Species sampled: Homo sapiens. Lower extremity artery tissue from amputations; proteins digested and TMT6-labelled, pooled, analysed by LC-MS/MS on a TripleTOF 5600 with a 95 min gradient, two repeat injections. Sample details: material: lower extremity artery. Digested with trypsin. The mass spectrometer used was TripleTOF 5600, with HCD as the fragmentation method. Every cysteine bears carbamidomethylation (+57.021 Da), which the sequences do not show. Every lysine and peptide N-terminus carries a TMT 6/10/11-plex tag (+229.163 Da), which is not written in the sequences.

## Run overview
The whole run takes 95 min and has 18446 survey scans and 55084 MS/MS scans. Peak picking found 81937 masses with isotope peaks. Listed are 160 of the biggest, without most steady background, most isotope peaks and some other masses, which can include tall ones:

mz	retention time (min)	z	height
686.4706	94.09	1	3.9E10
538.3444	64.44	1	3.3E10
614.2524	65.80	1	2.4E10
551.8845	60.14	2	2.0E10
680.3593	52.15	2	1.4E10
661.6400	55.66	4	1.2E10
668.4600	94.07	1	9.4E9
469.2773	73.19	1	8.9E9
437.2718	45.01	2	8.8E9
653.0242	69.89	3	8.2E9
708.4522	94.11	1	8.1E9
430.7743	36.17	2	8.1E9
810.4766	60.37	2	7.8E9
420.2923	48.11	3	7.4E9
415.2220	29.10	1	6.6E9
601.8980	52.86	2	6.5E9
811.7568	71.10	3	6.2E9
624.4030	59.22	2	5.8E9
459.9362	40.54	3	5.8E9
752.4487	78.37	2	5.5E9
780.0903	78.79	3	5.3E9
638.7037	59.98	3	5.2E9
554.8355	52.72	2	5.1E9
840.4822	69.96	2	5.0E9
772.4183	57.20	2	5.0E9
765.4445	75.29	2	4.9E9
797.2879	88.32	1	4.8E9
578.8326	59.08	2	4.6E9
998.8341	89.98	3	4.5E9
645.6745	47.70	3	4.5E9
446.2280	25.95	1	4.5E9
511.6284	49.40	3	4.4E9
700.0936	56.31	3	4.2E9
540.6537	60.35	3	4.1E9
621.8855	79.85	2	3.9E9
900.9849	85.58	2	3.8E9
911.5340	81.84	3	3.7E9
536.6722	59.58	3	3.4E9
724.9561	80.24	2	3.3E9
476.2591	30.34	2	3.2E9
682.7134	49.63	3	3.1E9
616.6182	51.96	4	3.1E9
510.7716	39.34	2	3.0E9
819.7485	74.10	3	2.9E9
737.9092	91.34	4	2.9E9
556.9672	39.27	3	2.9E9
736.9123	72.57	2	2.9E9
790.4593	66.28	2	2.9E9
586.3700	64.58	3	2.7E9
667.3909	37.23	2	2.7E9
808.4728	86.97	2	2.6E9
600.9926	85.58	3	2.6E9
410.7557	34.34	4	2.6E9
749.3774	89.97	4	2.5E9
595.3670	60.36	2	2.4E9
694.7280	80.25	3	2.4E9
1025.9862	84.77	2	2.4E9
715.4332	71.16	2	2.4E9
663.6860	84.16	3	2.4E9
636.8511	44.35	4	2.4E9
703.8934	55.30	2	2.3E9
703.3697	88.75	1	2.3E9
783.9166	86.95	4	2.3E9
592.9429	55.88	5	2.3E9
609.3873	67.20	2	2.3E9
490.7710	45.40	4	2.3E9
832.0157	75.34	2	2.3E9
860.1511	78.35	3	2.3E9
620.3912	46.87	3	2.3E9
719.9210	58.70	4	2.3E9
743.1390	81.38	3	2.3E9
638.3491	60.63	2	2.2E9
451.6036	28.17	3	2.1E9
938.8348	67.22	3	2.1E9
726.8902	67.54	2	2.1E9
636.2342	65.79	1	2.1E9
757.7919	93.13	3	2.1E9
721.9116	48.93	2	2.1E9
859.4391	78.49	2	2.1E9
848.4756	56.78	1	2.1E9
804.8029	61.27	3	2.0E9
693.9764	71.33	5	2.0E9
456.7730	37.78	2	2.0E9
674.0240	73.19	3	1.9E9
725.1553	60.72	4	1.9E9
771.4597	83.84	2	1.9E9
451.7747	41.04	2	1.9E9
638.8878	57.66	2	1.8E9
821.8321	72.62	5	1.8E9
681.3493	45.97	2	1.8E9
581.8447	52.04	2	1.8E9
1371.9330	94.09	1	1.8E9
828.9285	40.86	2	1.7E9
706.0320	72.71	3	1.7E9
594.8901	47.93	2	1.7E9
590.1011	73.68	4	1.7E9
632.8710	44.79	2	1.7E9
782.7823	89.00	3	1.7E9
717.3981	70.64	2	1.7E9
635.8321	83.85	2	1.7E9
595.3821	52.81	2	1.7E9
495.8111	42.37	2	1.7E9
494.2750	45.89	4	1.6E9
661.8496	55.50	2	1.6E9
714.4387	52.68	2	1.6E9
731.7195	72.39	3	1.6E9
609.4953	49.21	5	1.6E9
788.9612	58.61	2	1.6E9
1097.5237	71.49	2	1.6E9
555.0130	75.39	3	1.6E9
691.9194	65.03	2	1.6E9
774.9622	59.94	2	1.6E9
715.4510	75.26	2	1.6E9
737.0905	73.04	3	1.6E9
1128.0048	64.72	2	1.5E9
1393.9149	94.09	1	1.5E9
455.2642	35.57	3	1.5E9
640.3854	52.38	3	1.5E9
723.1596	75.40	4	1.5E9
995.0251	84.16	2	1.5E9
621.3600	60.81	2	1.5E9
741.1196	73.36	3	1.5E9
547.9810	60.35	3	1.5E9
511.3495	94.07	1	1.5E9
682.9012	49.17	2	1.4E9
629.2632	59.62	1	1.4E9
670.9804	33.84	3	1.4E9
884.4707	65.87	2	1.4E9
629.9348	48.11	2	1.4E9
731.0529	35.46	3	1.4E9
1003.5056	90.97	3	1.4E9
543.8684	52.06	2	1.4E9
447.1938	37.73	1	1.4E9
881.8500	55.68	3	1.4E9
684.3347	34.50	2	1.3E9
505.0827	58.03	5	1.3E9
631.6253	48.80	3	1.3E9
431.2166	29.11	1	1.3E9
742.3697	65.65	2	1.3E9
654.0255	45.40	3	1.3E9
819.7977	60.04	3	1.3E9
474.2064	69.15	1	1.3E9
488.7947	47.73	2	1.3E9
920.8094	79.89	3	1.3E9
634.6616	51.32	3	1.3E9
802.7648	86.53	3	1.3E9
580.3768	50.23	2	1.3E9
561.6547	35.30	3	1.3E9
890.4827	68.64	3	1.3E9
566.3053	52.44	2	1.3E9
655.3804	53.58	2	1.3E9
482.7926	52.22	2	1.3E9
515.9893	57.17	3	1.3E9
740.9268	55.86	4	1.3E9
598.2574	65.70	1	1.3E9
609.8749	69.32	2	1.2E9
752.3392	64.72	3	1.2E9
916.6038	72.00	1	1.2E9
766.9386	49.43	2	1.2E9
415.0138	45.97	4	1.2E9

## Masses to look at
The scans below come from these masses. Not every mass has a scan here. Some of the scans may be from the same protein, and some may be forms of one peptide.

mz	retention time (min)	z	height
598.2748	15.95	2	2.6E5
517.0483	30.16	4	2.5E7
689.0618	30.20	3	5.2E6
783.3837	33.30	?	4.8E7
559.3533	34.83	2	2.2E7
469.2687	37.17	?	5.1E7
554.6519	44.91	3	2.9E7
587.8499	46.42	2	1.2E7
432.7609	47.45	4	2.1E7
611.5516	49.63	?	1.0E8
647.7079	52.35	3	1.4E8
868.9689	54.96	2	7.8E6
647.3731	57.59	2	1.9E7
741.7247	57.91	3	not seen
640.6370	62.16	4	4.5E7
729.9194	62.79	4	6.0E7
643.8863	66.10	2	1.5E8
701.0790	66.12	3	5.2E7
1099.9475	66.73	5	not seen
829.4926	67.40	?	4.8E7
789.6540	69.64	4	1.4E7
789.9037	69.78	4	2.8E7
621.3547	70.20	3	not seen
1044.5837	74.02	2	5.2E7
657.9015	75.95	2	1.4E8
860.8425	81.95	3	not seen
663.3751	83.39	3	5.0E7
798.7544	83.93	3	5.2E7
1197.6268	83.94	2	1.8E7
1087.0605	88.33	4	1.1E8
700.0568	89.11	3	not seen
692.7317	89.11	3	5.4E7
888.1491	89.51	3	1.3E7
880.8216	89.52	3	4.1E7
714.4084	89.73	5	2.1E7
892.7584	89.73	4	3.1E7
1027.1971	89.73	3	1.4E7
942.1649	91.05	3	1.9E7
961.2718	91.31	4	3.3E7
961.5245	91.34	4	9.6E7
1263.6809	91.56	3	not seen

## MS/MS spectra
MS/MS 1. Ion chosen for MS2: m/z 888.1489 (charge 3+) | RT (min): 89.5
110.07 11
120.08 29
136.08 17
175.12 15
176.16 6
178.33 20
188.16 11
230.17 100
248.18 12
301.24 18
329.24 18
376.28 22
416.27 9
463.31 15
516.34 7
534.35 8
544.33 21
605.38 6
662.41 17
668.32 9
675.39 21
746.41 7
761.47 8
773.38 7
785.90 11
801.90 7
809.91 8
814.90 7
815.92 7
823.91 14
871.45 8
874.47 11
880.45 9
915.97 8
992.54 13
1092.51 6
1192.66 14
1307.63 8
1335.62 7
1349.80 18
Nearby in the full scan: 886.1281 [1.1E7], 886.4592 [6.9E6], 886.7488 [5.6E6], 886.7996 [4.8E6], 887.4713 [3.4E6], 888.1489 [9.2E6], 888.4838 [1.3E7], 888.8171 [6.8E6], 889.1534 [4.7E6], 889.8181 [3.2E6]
Ions assigned: 376.28: y1, 463.31: y2, 534.35: y3, 605.38: y4, 662.41: y5, 761.47: y6, 329.24: b1, 416.27: b2, 544.33: b3, 746.41: b5, 874.47: b6, 1335.62: b9, 301.24: a1, 516.34: a3, 1307.63: a9, 120.08: Imm-F, 136.08: Imm-Y, 230.17: tag ion
Suggested sequence: VSQMAQYFEPLTLAAVGAASK plus a sodium ion in place of a proton (+21.982 Da), site not determined, 0.90

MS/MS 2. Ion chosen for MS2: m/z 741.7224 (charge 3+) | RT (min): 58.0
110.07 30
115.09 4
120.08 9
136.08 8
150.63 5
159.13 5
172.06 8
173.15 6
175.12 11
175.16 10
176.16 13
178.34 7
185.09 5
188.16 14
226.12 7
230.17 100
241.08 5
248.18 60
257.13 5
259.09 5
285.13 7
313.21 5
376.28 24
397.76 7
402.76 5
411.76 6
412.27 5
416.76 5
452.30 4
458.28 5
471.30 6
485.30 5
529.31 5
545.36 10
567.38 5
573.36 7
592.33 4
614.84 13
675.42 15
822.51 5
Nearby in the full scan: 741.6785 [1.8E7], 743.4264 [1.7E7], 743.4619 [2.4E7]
Ions assigned: 529.31: b7²⁺, 614.84: b9²⁺, 567.38: b3-NH3, 110.07: Imm-H, 120.08: Imm-F, 230.17: tag ion
Suggested sequence: RVVIACEGNPQVPVHFDG, 0.60; else GEKGDRGDIASQNMMR, 0.05

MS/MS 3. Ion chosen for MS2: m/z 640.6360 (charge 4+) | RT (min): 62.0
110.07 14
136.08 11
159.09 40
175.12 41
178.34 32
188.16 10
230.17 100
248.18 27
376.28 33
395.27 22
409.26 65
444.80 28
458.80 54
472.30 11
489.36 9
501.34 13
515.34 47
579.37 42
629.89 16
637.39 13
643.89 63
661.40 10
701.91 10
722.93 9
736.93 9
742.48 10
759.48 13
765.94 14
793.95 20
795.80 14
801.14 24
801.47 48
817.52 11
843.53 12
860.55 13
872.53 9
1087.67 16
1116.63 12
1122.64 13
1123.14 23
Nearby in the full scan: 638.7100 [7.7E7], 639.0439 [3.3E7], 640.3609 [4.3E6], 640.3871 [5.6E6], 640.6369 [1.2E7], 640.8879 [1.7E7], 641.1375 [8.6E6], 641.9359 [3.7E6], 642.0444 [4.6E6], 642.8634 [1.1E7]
Ions assigned: 175.12: y1, 860.55: y5, 637.39: y8²⁺, 701.91: y9²⁺, 765.94: y10²⁺, 817.52: b3, 409.26: b3²⁺, 458.80: b4²⁺, 515.34: b5²⁺, 579.37: b6²⁺, 643.89: b7²⁺, 736.93: b8²⁺, 793.95: b9²⁺, 742.48: y4-NH3, 843.53: y5-NH3, 159.09: Imm-W, 230.17: tag ion
Suggested sequence: TKEVIQEWNLTNIKR, 0.99

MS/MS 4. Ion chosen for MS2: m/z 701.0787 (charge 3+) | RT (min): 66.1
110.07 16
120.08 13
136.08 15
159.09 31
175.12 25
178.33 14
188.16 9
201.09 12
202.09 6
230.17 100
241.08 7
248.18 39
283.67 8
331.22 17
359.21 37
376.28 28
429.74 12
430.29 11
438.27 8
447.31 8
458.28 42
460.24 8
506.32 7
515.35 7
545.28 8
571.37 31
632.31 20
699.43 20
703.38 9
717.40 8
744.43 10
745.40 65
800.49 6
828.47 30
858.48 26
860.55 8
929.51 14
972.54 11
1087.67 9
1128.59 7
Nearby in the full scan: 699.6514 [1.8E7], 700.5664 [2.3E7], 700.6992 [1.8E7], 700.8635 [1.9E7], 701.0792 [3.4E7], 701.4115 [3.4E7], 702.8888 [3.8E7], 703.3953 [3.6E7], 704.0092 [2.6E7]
Against scan 3, the neutral mass is about 458.30 Da lighter. The peaks in common include scan 3's y1 and y5. Shifted by that mass: that scan's b3 to 359.21 (b1 here).
Ions assigned: 175.12: y1, 860.55: y5, 1087.67: y7, 359.21: b1, 458.28: b2, 571.37: b3, 699.43: b4, 828.47: b5, 1128.59: b7, 515.35: y2-NH3, 331.22: a1, 430.29: a2, 159.09: Imm-W, 230.17: tag ion
Suggested sequence: EVIQEWNLTNIKR, 0.99

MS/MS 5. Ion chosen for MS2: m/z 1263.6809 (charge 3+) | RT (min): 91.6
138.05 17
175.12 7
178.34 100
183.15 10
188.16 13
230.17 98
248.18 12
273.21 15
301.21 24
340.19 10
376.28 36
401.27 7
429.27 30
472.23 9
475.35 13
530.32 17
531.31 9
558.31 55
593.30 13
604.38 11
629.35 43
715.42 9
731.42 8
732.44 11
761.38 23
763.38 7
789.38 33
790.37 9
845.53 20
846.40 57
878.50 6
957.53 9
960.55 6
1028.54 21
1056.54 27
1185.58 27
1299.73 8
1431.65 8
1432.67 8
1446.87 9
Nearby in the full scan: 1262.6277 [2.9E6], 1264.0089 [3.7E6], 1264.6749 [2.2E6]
Ions assigned: 376.28: y1, 475.35: y2, 604.38: y3, 732.44: y4, 845.53: y5, 960.55: y6, 1446.87: y8, 301.21: b1, 429.27: b2, 558.31: b3, 629.35: b4, 789.38: b5, 846.40: b6, 1056.54: b8, 1185.58: b9, 1431.65: b11, 715.42: y4-NH3, 273.21: a1, 401.27: a2, 530.32: a3, 761.38: a5, 1028.54: a8, 340.19: internal-PLE, 230.17: tag ion
Suggested sequence: AQEACGPLEMDSALSVVQNLEKDLQEVK, 0.90

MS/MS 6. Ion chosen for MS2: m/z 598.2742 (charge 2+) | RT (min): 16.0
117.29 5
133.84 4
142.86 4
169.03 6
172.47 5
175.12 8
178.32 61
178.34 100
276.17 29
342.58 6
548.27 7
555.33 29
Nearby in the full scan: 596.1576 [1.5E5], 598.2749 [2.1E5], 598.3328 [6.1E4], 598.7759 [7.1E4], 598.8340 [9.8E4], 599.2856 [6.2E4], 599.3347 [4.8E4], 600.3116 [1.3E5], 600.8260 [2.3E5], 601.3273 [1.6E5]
Ions assigned: 175.12: y1, 276.17: y2, 548.27: b3
Suggested sequence: GTCPCDTR, 0.65

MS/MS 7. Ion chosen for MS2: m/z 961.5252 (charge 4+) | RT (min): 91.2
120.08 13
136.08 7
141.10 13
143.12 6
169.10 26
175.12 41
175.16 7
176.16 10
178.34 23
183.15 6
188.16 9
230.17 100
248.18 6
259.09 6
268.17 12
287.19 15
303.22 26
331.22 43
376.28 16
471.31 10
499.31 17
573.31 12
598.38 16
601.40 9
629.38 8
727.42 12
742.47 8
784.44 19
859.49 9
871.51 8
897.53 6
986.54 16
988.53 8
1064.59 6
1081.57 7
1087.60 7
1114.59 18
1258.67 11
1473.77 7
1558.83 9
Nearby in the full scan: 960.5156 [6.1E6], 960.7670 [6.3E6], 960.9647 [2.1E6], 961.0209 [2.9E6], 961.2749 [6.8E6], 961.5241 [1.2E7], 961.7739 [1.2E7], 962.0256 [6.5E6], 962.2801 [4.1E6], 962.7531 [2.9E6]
Ions assigned: 175.12: y1, 601.40: y5, 859.49: y7, 988.53: y8, 1087.60: y9, 331.22: b1, 499.31: b3, 598.38: b4, 727.42: b5, 784.44: b6, 897.53: b7, 303.22: a1, 471.31: a3, 268.17: internal-PAV, 230.17: tag ion
Suggested sequence: TPAVEGLTEAEEEELRAELTKVEEEIVTLR with an M+1 precursor, 0.40

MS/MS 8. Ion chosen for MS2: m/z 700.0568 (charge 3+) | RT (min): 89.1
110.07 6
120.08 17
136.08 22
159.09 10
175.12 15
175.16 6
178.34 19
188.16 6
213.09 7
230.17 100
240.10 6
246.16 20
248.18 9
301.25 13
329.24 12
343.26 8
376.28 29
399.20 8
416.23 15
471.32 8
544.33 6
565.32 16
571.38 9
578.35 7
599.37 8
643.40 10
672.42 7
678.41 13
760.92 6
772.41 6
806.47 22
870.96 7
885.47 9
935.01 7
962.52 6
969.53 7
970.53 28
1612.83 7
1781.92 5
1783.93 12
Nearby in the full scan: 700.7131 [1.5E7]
Ions assigned: 376.28: y1, 578.35: y3, 885.47: y15²⁺, 329.24: b1, 544.33: b4, 643.40: b5, 301.25: a1, 230.17: tag ion
Suggested sequence: VAGSVTELIQAAEAMK plus a sodium ion in place of a proton (+21.982 Da), site not determined, 0.40

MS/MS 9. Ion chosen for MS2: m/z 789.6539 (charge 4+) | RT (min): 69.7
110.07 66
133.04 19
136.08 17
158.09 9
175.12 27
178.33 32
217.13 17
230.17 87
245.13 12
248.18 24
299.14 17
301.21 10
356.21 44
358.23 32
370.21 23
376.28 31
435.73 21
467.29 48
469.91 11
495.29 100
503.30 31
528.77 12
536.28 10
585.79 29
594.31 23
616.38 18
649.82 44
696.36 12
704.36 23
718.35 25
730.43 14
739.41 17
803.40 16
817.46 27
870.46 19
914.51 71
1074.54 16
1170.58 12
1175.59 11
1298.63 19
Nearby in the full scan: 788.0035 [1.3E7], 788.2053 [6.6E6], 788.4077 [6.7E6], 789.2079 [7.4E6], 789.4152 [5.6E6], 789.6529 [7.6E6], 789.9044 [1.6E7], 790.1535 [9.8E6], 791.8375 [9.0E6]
Ions assigned: 175.12: y1, 503.30: y5, 616.38: y6, 730.43: y7, 817.46: y8, 914.51: y9, 1074.54: y10, 1175.59: y11, 301.21: b1, 358.23: b2, 495.29: b3, 739.41: b5, 370.21: b5²⁺, 870.46: b6, 435.73: b6²⁺, 528.77: b7²⁺, 1170.58: b8, 585.79: b8²⁺, 1298.63: b9, 649.82: b9²⁺, 718.35: b10²⁺, 803.40: b12²⁺, 158.09: y1-NH3, 467.29: a3, 217.13: internal-PF-CO, 245.13: internal-PF, 299.14: internal-PSN, 110.07: Imm-H, 133.04: Imm-C(cam), 136.08: Imm-Y, 230.17: tag ion
Suggested sequence: AGHPFMWNQHLGYVLTCPSNLGTGLR, 0.99

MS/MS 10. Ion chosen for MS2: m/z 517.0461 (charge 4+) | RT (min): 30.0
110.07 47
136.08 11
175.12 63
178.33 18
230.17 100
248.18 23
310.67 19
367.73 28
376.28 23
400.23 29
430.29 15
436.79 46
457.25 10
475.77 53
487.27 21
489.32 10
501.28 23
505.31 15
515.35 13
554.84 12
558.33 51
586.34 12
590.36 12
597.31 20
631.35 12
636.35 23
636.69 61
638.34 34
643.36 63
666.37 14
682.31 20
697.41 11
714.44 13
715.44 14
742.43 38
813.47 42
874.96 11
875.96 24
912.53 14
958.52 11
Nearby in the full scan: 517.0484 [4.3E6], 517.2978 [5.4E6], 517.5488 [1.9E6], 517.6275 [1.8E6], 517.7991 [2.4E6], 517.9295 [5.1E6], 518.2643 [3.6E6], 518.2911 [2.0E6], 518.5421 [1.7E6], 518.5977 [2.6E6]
Ions assigned: 175.12: y1, 367.73: y4²⁺, 475.77: y6²⁺, 597.31: y8²⁺, 436.79: b4²⁺, 558.33: b6²⁺, 666.37: b8²⁺, 515.35: y2-NH3, 230.17: tag ion
Suggested sequence: VKADQDSEAMKR, 0.90
Probable co-eluting peptide: QEVGVAVHTPQR (3+, m/z 517.29): 400.23: y3, 487.27: b2, 501.28: y4, 586.34: b3, 638.34: y5, 643.36: b4, 742.43: b5, 813.47: b6, 912.53: b7

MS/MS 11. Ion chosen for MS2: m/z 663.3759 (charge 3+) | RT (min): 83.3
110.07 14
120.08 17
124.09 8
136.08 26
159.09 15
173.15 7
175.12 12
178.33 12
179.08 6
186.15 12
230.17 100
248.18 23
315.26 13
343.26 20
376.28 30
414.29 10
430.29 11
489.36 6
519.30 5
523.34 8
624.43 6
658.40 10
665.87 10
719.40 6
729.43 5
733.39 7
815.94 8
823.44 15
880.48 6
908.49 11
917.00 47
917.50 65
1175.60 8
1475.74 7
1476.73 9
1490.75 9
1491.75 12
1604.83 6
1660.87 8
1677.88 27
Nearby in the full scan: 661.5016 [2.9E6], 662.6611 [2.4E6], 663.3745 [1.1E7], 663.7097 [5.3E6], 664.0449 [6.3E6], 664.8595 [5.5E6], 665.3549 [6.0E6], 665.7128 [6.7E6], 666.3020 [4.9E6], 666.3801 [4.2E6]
Ions assigned: 376.28: y1, 523.34: y2, 665.87: y10²⁺, 823.44: y13²⁺, 343.26: b1, 430.29: b2, 658.40: b4, 729.43: b5, 315.26: a1, 120.08: Imm-F, 230.17: tag ion
Suggested sequence: LSVEALNSLTGEFK with a sodium ion in place of a proton (+21.982 Da) (unlocalised), 0.40

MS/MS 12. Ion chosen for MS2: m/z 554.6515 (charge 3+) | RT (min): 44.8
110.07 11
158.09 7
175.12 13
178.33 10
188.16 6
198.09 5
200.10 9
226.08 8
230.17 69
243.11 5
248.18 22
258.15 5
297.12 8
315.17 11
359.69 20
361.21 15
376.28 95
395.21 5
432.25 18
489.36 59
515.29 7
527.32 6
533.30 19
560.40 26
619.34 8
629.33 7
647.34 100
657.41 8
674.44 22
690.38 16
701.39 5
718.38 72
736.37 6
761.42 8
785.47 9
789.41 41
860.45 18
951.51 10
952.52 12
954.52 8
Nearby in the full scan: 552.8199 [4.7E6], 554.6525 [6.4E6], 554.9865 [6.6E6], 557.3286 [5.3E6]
Ions assigned: 376.28: y1, 489.36: y2, 560.40: y3, 674.44: y4, 361.21: b1, 432.25: b2, 533.30: b3, 647.34: b4, 718.38: b5, 789.41: b6, 860.45: b7, 657.41: y4-NH3, 785.47: y5-NH3, 515.29: b3-H2O, 629.33: b4-H2O, 619.34: a4, 690.38: a5, 761.42: a6, 200.10: internal-AQ, 243.11: internal-QN, 230.17: tag ion
Suggested sequence: MATNAAAQNAIK, 0.99

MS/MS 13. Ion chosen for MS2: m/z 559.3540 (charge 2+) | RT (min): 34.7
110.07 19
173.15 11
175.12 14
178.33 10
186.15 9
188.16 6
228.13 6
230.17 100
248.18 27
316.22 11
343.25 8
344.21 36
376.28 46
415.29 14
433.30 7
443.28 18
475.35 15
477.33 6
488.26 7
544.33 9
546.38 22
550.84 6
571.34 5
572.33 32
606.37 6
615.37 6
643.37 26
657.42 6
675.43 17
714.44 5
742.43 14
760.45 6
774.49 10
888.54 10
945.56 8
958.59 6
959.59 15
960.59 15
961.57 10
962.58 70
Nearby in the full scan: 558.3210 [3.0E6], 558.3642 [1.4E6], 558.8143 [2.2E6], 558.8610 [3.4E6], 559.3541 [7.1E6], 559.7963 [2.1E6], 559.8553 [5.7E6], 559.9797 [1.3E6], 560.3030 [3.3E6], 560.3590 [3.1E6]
Ions assigned: 376.28: y1, 475.35: y2, 546.38: y3, 572.33: b4, 643.37: b5, 742.43: b6, 714.44: y5-H2O, 544.33: a4, 615.37: a5, 550.84: parent-NH3²⁺, 228.13: internal-GAV, 230.17: tag ion
Suggested sequence: VGEGAVK, 0.60; else VGGEAVK, 0.20

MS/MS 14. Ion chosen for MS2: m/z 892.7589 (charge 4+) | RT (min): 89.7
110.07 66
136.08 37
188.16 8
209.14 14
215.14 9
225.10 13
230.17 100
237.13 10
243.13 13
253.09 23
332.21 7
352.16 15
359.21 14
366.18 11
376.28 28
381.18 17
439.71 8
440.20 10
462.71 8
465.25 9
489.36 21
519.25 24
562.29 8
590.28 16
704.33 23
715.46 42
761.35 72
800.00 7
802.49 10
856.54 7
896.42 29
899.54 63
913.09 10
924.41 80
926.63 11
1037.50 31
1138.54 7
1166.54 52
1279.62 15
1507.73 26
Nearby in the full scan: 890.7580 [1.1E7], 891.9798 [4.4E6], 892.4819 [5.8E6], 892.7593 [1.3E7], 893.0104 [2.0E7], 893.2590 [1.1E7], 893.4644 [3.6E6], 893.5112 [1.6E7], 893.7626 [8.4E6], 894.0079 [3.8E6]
Ions assigned: 376.28: y1, 489.36: y2, 715.46: y4, 802.49: y5, 899.54: y6, 800.00: y10²⁺, 856.54: y11²⁺, 913.09: y12²⁺, 359.21: b1, 519.25: b2, 590.28: b3, 704.33: b4, 761.35: b5, 924.41: b6, 1037.50: b7, 1166.54: b8, 1279.62: b9, 1507.73: b11, 562.29: a3, 896.42: a6, 1138.54: a8, 209.14: internal-HV-CO, 215.14: internal-LT, 225.10: internal-DH-CO, 237.13: internal-HV, 243.13: internal-LE, 253.09: internal-DH, 352.16: internal-DHV, 366.18: internal-LDH, 465.25: internal-LDHV, 110.07: Imm-H, 136.08: Imm-Y, 230.17: tag ion
Suggested sequence: ECANGYLELLDHVLLTLQKPSPELK, 0.99

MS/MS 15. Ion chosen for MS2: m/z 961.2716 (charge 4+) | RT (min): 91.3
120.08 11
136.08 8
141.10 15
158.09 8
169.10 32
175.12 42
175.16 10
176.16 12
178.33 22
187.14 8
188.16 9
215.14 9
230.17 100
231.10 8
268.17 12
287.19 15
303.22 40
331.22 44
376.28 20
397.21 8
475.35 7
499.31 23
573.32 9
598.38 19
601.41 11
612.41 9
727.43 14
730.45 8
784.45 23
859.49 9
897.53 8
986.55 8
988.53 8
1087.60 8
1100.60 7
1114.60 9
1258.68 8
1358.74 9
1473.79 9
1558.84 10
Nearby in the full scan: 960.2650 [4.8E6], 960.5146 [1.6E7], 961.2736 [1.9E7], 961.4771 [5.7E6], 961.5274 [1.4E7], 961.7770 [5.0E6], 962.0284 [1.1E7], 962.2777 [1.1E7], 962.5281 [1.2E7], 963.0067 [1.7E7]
Ions assigned: 175.12: y1, 601.41: y5, 730.45: y6, 859.49: y7, 988.53: y8, 1087.60: y9, 331.22: b1, 499.31: b3, 598.38: b4, 727.43: b5, 784.45: b6, 897.53: b7, 158.09: y1-NH3, 303.22: a1, 141.10: internal-PA-CO, 169.10: internal-PA, 187.14: internal-LT-CO, 215.14: internal-LT, 231.10: internal-TE, 268.17: internal-PAV, 397.21: internal-PAVE, 230.17: tag ion
Suggested sequence: TPAVEGLTEAEEEELRAELTKVEEEIVTLR, 0.90

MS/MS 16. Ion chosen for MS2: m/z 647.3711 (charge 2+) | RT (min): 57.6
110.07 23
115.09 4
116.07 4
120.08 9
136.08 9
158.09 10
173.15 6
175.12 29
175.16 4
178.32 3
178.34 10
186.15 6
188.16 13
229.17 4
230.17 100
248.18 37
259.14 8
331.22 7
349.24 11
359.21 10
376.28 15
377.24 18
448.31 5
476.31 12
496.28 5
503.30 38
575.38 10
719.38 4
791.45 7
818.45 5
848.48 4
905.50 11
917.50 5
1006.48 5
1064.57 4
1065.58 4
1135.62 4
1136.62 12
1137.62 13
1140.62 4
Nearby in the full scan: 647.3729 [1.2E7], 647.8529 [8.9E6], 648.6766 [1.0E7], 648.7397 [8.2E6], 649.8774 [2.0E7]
Ions assigned: 175.12: y1, 503.30: y5, 719.38: y7, 818.45: y8, 917.50: y9, 377.24: b1, 476.31: b2, 575.38: b3, 791.45: b5, 848.48: b6, 905.50: b7, 158.09: y1-NH3, 259.14: y2-NH3, 349.24: a1, 448.31: a2, 120.08: Imm-F, 230.17: tag ion
Suggested sequence: FVVTDGGITR, 0.99

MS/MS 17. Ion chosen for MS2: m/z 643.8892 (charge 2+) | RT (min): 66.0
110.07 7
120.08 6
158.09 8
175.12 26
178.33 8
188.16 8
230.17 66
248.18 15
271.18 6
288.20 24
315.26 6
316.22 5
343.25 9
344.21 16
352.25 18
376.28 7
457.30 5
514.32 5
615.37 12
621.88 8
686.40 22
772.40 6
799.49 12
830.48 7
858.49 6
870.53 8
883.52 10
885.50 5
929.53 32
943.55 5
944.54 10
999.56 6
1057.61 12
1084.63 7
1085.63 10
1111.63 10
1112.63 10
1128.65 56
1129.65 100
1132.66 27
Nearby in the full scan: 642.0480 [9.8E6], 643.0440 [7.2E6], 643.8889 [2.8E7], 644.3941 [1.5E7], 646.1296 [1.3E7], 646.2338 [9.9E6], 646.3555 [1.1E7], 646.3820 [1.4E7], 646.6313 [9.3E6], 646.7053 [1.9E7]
Ions assigned: 175.12: y1, 288.20: y2, 830.48: y8, 943.55: y9, 344.21: b1, 457.30: b2, 514.32: b3, 615.37: b4, 686.40: b5, 799.49: b6, 870.53: b7, 999.56: b8, 158.09: y1-NH3, 271.18: y2-NH3, 316.22: a1, 230.17: tag ion
Suggested sequence: NLGTALAELR, 0.90

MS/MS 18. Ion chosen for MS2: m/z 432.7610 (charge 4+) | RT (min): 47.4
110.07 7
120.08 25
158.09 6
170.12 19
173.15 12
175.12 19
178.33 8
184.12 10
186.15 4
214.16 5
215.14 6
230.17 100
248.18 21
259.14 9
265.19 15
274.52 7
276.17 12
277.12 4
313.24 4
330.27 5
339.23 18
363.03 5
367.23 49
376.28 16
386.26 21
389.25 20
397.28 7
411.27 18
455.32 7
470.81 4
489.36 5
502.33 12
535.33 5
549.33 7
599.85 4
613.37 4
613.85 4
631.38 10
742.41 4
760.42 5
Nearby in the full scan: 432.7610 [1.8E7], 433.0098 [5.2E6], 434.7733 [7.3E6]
Ions assigned: 175.12: y1, 276.17: y2, 389.25: y3, 502.33: y4, 631.38: y5, 760.42: y6, 367.23: b1, 184.12: b1²⁺, 411.27: b3²⁺, 274.52: b3³⁺, 549.33: b5²⁺, 613.85: b6²⁺, 158.09: y1-NH3, 259.14: y2-NH3, 613.37: y5-H2O, 742.41: y6-H2O, 339.23: a1, 215.14: internal-LT, 277.12: internal-FE, 455.32: internal-PK, 110.07: Imm-H, 120.08: Imm-F, 230.17: tag ion
Suggested sequence: HPKFEEILTR, 0.99

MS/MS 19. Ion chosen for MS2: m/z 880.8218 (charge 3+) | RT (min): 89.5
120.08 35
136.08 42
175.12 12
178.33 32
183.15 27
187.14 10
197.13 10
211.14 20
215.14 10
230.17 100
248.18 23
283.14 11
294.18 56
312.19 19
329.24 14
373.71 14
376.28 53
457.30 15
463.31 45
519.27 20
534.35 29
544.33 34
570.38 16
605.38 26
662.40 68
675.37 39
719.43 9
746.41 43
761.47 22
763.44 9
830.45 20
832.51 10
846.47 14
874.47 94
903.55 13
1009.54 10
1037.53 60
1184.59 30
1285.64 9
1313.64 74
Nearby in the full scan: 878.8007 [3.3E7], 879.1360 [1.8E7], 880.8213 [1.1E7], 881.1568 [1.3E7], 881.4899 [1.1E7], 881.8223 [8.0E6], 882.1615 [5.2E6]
Relative to scan 1, the neutral mass is about 21.98 Da lighter. The peaks in common include scan 1's b5, b6, y1, y2, y3, y4, y5 and y6. Moved by the same mass: that scan's b9 to 1313.64.
Ions assigned: 376.28: y1, 463.31: y2, 534.35: y3, 605.38: y4, 662.40: y5, 761.47: y6, 832.51: y7, 903.55: y8, 329.24: b1, 544.33: b3, 675.37: b4, 746.41: b5, 874.47: b6, 1037.53: b7, 1184.59: b8, 1313.64: b9, 846.47: a6, 1009.54: a7, 1285.64: a9, 183.15: internal-PL-CO, 187.14: internal-LT-CO, 197.13: internal-LT-H2O, 211.14: internal-PL, 215.14: internal-LT, 294.18: internal-PLT-H2O, 312.19: internal-PLT, 120.08: Imm-F, 136.08: Imm-Y, 230.17: tag ion
Suggested sequence: VSQMAQYFEPLTLAAVGAASK, 0.99

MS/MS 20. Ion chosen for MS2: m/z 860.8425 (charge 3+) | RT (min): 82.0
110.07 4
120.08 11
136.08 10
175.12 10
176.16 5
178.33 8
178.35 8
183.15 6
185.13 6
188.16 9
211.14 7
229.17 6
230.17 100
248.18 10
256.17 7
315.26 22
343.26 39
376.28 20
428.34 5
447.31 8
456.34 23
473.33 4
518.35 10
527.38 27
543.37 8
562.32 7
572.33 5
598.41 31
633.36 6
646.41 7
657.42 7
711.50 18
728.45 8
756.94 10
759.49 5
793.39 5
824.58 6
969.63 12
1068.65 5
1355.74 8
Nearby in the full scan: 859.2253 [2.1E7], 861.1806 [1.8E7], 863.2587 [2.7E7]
Ions assigned: 376.28: y1, 447.31: y2, 518.35: y3, 646.41: y4, 759.49: y5, 969.63: y7, 756.94: y13²⁺, 343.26: b1, 456.34: b2, 527.38: b3, 598.41: b4, 711.50: b5, 824.58: b6, 1068.65: b8, 315.26: a1, 428.34: a2, 183.15: internal-PL-CO, 185.13: internal-LA, 211.14: internal-PL, 256.17: internal-LAA, 230.17: tag ion
Suggested sequence: LLAALLEDEGGSGRPLLQAAK, 0.99

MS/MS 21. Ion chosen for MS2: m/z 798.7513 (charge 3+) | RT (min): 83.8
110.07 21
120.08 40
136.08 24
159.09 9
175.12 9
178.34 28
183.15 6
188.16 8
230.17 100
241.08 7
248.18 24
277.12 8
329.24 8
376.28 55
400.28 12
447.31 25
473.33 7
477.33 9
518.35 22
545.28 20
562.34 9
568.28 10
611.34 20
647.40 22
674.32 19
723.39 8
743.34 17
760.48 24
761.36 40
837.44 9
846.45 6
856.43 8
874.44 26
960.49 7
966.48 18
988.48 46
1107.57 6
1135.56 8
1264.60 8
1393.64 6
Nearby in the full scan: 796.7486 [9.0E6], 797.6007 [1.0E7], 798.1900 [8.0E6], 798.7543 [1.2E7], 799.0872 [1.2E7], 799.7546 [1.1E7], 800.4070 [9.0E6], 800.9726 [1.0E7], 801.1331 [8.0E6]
Ions assigned: 376.28: y1, 447.31: y2, 518.35: y3, 647.40: y4, 760.48: y5, 545.28: b3, 674.32: b4, 761.36: b5, 874.44: b6, 988.48: b7, 1135.56: b8, 1264.60: b9, 1393.64: b10, 743.34: b5-H2O, 856.43: b6-H2O, 960.49: a7, 277.12: internal-FE, 120.08: Imm-F, 230.17: tag ion
Suggested sequence: EADESLNFEEQILEAAK, 0.99

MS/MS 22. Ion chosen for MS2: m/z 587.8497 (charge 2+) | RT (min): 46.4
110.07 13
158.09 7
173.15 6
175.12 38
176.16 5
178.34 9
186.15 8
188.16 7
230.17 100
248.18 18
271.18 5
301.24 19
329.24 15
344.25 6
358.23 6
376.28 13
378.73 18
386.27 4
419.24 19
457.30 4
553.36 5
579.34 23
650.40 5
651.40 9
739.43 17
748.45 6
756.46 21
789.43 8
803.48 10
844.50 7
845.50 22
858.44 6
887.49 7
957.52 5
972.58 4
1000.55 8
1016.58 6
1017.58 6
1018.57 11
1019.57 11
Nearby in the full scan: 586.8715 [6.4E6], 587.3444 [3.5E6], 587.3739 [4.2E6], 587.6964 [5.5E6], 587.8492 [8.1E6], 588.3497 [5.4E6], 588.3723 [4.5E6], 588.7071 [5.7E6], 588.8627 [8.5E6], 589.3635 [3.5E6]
Ions assigned: 175.12: y1, 419.24: y3, 789.43: y7, 386.27: b1, 756.46: b5, 378.73: b5²⁺, 887.49: b6, 158.09: y1-NH3, 271.18: y2-NH3, 553.36: b3-NH3, 739.43: b5-NH3, 579.34: parent-NH3²⁺, 230.17: tag ion
Suggested sequence: RAIADMLR, 0.98

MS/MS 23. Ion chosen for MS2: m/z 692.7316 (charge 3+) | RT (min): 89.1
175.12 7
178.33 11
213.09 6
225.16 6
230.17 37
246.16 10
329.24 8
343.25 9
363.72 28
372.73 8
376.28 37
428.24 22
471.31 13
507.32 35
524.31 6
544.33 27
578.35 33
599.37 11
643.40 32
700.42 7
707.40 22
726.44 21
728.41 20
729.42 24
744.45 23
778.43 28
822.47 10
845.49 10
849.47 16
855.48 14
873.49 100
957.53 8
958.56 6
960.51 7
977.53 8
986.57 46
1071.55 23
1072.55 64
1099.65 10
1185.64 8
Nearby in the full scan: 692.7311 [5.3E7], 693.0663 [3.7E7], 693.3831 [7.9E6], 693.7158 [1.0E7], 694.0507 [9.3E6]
Ions assigned: 376.28: y1, 507.32: y2, 578.35: y3, 707.40: y4, 778.43: y5, 849.47: y6, 977.53: y7, 329.24: b1, 544.33: b4, 643.40: b5, 744.45: b6, 873.49: b7, 986.57: b8, 1099.65: b9, 960.51: y7-NH3, 726.44: b6-H2O, 855.48: b7-H2O, 845.49: a7, 230.17: tag ion
Suggested sequence: VAGSVTELIQAAEAMK, 0.99

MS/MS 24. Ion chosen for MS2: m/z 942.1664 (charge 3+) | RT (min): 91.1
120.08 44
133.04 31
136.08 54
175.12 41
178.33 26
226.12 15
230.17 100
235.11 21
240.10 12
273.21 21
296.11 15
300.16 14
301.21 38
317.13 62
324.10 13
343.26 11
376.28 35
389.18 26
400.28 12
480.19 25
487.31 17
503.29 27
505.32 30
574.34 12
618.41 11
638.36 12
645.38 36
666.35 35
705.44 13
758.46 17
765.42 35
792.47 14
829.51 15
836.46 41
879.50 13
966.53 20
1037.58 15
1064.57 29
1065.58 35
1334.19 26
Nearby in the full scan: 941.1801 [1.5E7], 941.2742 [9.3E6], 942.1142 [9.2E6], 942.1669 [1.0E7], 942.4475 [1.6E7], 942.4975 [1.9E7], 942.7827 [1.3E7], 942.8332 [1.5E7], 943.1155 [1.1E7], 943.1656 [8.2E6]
Ions assigned: 175.12: y1, 301.21: b1, 400.28: b2, 487.31: b3, 574.34: b4, 645.38: b5, 758.46: b6, 829.51: b7, 273.21: a1, 136.08: Imm-Y, 230.17: tag ion
Suggested sequence: AVSSAIAQLLGEVAQGNENYAGIAAR + a sodium ion in place of a proton (+21.982 Da) (site open), 0.40

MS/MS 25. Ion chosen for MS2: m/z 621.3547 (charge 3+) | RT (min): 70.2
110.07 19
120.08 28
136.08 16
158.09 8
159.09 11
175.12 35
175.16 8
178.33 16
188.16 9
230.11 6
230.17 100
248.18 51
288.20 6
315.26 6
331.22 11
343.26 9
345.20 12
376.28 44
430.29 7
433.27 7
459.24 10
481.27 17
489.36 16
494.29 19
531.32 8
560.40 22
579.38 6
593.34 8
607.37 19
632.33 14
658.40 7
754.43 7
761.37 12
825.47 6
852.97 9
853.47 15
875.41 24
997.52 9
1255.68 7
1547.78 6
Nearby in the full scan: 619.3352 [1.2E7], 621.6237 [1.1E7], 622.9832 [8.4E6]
Ions assigned: 175.12: y1, 433.27: y4²⁺, 1255.68: y8, 331.22: b1, 494.29: b2, 607.37: b3, 754.43: b4, 825.47: b5, 997.52: b7, 158.09: y1-NH3, 120.08: Imm-F, 136.08: Imm-Y, 159.09: Imm-W, 230.17: tag ion
Suggested sequence: TYIFAGDKFWR, 0.90

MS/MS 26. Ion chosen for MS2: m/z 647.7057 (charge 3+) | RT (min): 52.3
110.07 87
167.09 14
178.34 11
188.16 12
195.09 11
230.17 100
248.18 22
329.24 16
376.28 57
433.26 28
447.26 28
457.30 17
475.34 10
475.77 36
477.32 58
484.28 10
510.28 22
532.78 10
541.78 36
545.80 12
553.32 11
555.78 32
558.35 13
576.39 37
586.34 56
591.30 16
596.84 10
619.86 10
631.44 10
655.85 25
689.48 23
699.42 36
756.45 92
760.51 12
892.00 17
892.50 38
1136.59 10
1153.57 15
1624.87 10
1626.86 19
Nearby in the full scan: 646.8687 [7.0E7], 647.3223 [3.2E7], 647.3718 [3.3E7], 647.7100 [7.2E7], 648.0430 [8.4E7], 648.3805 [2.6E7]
Ions assigned: 376.28: y1, 477.32: y2, 576.39: y3, 689.48: y4, 760.51: y5, 329.24: b1, 457.30: b2, 586.34: b3, 699.42: b4, 756.45: b5, 447.26: b6²⁺, 475.77: b7²⁺, 555.78: b8²⁺, 591.30: b9²⁺, 558.35: a3, 167.09: internal-GH-CO, 195.09: internal-GH, 110.07: Imm-H, 230.17: tag ion
Suggested sequence: VQELGHGCAALVTK, 0.99

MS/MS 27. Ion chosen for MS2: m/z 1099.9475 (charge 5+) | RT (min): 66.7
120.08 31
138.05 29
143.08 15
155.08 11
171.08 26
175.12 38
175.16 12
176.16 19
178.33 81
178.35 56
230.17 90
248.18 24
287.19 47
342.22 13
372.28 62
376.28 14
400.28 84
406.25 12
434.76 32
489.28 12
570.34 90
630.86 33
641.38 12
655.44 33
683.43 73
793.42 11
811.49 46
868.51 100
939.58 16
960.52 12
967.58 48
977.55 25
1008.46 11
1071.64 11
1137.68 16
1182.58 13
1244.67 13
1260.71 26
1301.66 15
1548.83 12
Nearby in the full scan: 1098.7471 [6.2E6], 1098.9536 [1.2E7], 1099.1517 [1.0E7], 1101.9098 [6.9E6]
Ions assigned: none
Suggested sequence: not identified

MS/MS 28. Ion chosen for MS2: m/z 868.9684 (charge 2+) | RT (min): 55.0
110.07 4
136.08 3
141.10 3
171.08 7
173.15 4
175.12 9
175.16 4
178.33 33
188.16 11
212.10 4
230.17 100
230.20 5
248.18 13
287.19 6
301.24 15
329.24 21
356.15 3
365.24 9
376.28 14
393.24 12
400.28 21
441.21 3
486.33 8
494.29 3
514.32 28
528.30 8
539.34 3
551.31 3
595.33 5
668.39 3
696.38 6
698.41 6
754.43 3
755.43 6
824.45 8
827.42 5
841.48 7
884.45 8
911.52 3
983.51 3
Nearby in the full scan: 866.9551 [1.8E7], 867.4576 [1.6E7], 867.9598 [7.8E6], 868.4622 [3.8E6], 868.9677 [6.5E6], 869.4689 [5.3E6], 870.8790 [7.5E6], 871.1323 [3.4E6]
Ions assigned: 376.28: y1, 539.34: y2, 754.43: y4, 393.24: b1, 494.29: b2, 595.33: b3, 696.38: b4, 827.42: b5, 884.45: b6, 983.51: b7, 365.24: a1, 668.39: a4, 136.08: Imm-Y, 230.17: tag ion
Suggested sequence: YTTTMGVNTYK, 0.99

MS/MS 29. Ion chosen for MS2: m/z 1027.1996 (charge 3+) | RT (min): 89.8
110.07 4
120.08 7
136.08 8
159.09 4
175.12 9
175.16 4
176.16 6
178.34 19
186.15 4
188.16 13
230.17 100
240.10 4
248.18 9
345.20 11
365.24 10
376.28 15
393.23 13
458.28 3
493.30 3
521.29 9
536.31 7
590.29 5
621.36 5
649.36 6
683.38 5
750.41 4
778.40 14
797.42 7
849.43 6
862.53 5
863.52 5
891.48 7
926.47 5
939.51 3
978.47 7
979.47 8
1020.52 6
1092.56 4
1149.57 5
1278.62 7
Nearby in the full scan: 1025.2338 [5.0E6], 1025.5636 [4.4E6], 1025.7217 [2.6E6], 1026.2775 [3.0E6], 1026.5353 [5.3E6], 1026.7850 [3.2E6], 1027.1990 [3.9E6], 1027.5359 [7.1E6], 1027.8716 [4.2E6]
Ions assigned: 376.28: y1, 536.31: y2, 683.38: y3, 797.42: y4, 926.47: y5, 393.23: b1, 521.29: b2, 649.36: b3, 778.40: b4, 891.48: b5, 1020.52: b6, 1149.57: b7, 1278.62: b8, 939.51: b11²⁺, 365.24: a1, 493.30: a2, 621.36: a3, 750.41: a4, 120.08: Imm-F, 136.08: Imm-Y, 230.17: tag ion
Suggested sequence: YQQELEEEIKELYENFCK, 0.99

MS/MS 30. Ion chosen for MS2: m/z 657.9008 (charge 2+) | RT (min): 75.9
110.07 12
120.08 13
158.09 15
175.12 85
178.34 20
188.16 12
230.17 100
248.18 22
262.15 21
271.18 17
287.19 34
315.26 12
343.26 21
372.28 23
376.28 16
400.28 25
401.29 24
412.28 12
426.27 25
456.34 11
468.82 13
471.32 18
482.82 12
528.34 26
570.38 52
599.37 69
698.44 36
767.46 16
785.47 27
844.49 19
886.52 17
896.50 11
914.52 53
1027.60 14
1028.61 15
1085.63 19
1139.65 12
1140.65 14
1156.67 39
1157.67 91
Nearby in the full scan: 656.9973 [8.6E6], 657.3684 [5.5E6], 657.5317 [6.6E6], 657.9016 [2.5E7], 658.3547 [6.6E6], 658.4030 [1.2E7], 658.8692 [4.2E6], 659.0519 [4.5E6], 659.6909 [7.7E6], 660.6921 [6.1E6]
Ions assigned: 175.12: y1, 401.29: y3, 844.49: y8, 1028.61: y10, 287.19: b1, 400.28: b2, 471.32: b3, 528.34: b4, 599.37: b5, 698.44: b6, 785.47: b7, 914.52: b8, 1027.60: b9, 158.09: y1-NH3, 271.18: y2-NH3, 767.46: b7-H2O, 896.50: b8-H2O, 372.28: a2, 886.52: a8, 230.17: tag ion
Suggested sequence: GLAGAVSELLR, 0.99

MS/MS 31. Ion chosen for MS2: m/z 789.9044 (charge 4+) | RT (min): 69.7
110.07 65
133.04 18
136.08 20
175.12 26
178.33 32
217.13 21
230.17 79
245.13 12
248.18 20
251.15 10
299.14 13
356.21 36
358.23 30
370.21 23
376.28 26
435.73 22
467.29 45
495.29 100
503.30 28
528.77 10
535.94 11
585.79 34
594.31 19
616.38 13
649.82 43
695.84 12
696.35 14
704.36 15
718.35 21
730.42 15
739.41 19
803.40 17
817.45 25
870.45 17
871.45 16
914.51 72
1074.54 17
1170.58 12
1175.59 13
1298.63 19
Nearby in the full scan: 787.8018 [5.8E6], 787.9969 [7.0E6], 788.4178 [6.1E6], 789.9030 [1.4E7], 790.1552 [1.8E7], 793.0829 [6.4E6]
Ions assigned: 175.12: y1, 503.30: y5, 616.38: y6, 730.42: y7, 817.45: y8, 914.51: y9, 1074.54: y10, 1175.59: y11, 358.23: b2, 495.29: b3, 739.41: b5, 370.21: b5²⁺, 870.45: b6, 435.73: b6²⁺, 528.77: b7²⁺, 1170.58: b8, 585.79: b8²⁺, 1298.63: b9, 649.82: b9²⁺, 718.35: b10²⁺, 803.40: b12²⁺, 535.94: b12³⁺, 467.29: a3, 217.13: internal-PF-CO, 245.13: internal-PF, 251.15: internal-HL, 299.14: internal-PSN, 110.07: Imm-H, 133.04: Imm-C(cam), 136.08: Imm-Y, 230.17: tag ion
Suggested sequence: AGHPFMWNQHLGYVLTCPSNLGTGLR with an M+1 precursor, 0.99

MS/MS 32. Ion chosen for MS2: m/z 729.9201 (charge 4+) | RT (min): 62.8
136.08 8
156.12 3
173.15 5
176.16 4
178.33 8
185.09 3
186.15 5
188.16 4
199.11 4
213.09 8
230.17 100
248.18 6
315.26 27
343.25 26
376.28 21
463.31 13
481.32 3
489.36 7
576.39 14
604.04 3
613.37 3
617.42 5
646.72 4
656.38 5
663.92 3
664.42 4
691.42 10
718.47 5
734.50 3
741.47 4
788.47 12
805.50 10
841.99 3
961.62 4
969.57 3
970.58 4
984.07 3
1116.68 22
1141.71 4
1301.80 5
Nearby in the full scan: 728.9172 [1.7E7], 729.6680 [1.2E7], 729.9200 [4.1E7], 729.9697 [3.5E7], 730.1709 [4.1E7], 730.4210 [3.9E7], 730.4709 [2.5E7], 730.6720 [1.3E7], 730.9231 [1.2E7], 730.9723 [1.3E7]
Ions assigned: 376.28: y1, 463.31: y2, 576.39: y3, 691.42: y4, 788.47: y5, 734.50: b2, 481.32: b4²⁺, 741.47: b6²⁺, 136.08: Imm-Y, 230.17: tag ion
Suggested sequence: FKLNYKPEEEYPDLSK, 0.99

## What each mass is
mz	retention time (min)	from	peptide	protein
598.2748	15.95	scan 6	GTCPCDTR (uncertain)	CACNA2D1, if the peptide is right
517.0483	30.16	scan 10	VKADQDSEAMKR	TLN1
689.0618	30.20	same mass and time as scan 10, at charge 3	VKADQDSEAMKR	TLN1
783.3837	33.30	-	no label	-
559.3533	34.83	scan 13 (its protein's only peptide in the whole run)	VGEGAVK (uncertain)	POMK, if the peptide is right (rests on one peptide)
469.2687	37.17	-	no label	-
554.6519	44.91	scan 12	MATNAAAQNAIK	TLN1
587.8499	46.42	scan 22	RAIADMLR	TLN1
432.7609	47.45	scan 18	HPKFEEILTR	CKM
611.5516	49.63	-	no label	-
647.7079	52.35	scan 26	VQELGHGCAALVTK	TLN1
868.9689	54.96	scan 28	YTTTMGVNTYK	C1R
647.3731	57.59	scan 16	FVVTDGGITR	CACNA2D1
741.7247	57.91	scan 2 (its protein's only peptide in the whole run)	RVVIACEGNPQVPVHFDG (uncertain)	RNASE4, if the peptide is right (rests on one peptide)
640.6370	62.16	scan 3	TKEVIQEWNLTNIKR	TLN1
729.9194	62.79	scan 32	FKLNYKPEEEYPDLSK	CKM
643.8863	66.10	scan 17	NLGTALAELR	TLN1
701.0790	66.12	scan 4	EVIQEWNLTNIKR	TLN1
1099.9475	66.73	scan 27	no label	-
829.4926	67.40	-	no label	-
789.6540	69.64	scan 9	AGHPFMWNQHLGYVLTCPSNLGTGLR	CKM
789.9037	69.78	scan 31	AGHPFMWNQHLGYVLTCPSNLGTGLR with an M+1 precursor	CKM
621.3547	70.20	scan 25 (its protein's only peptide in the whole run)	TYIFAGDKFWR	MMP2 (rests on one peptide)
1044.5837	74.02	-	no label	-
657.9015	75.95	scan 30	GLAGAVSELLR	TLN1
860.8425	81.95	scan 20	LLAALLEDEGGSGRPLLQAAK	TLN1
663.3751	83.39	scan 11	LSVEALNSLTGEFK, carrying a sodium ion in place of a proton (+21.982 Da) at an undetermined site (only a guess)	CKM, if the peptide is right
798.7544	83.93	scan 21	EADESLNFEEQILEAAK	TLN1
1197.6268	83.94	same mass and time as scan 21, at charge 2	EADESLNFEEQILEAAK	TLN1
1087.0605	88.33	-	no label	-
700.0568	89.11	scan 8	VAGSVTELIQAAEAMK with a sodium ion in place of a proton (+21.982 Da) (unlocalised) (only a guess)	TLN1, if the peptide is right
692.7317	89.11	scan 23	VAGSVTELIQAAEAMK	TLN1
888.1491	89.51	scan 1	VSQMAQYFEPLTLAAVGAASK, carrying a sodium ion in place of a proton (+21.982 Da) at an undetermined site	TLN1
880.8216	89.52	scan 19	VSQMAQYFEPLTLAAVGAASK	TLN1
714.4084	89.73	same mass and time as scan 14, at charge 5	ECANGYLELLDHVLLTLQKPSPELK	TLN1
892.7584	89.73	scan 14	ECANGYLELLDHVLLTLQKPSPELK	TLN1
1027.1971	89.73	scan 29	YQQELEEEIKELYENFCK	ATL3
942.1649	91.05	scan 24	AVSSAIAQLLGEVAQGNENYAGIAAR plus a sodium ion in place of a proton (+21.982 Da), site not determined (only a guess)	TLN1, if the peptide is right
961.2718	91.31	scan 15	TPAVEGLTEAEEEELRAELTKVEEEIVTLR	TPD52L2
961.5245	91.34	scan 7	TPAVEGLTEAEEEELRAELTKVEEEIVTLR with an M+1 precursor (only a guess)	TPD52L2, if the peptide is right
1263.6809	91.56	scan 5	AQEACGPLEMDSALSVVQNLEKDLQEVK	TLN1

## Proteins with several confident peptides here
- Scans 1, 3, 4, 5, 10, 12, 14, 17, 19, 20, 21, 22, 23, 26 and 30: 14 peptides of Talin-1 (TLN1, Q9Y490). These scans cover residues 344-358, 593-624, 899-910, 1026-1035, 1041-1068, 1731-1751, 1920-1933, 2210-2217, 2242-2266, 2276-2291, 2334-2350 and 2444-2455 of its 2541 residues. Scans 8 and 24 may belong here too.
- Scans 9, 18, 31 and 32: 3 peptides of Creatine kinase M-type (CKM, P06732). These scans cover residues 10-25, 267-292 and 305-314 of its 381 residues. Scan 11 may belong here too.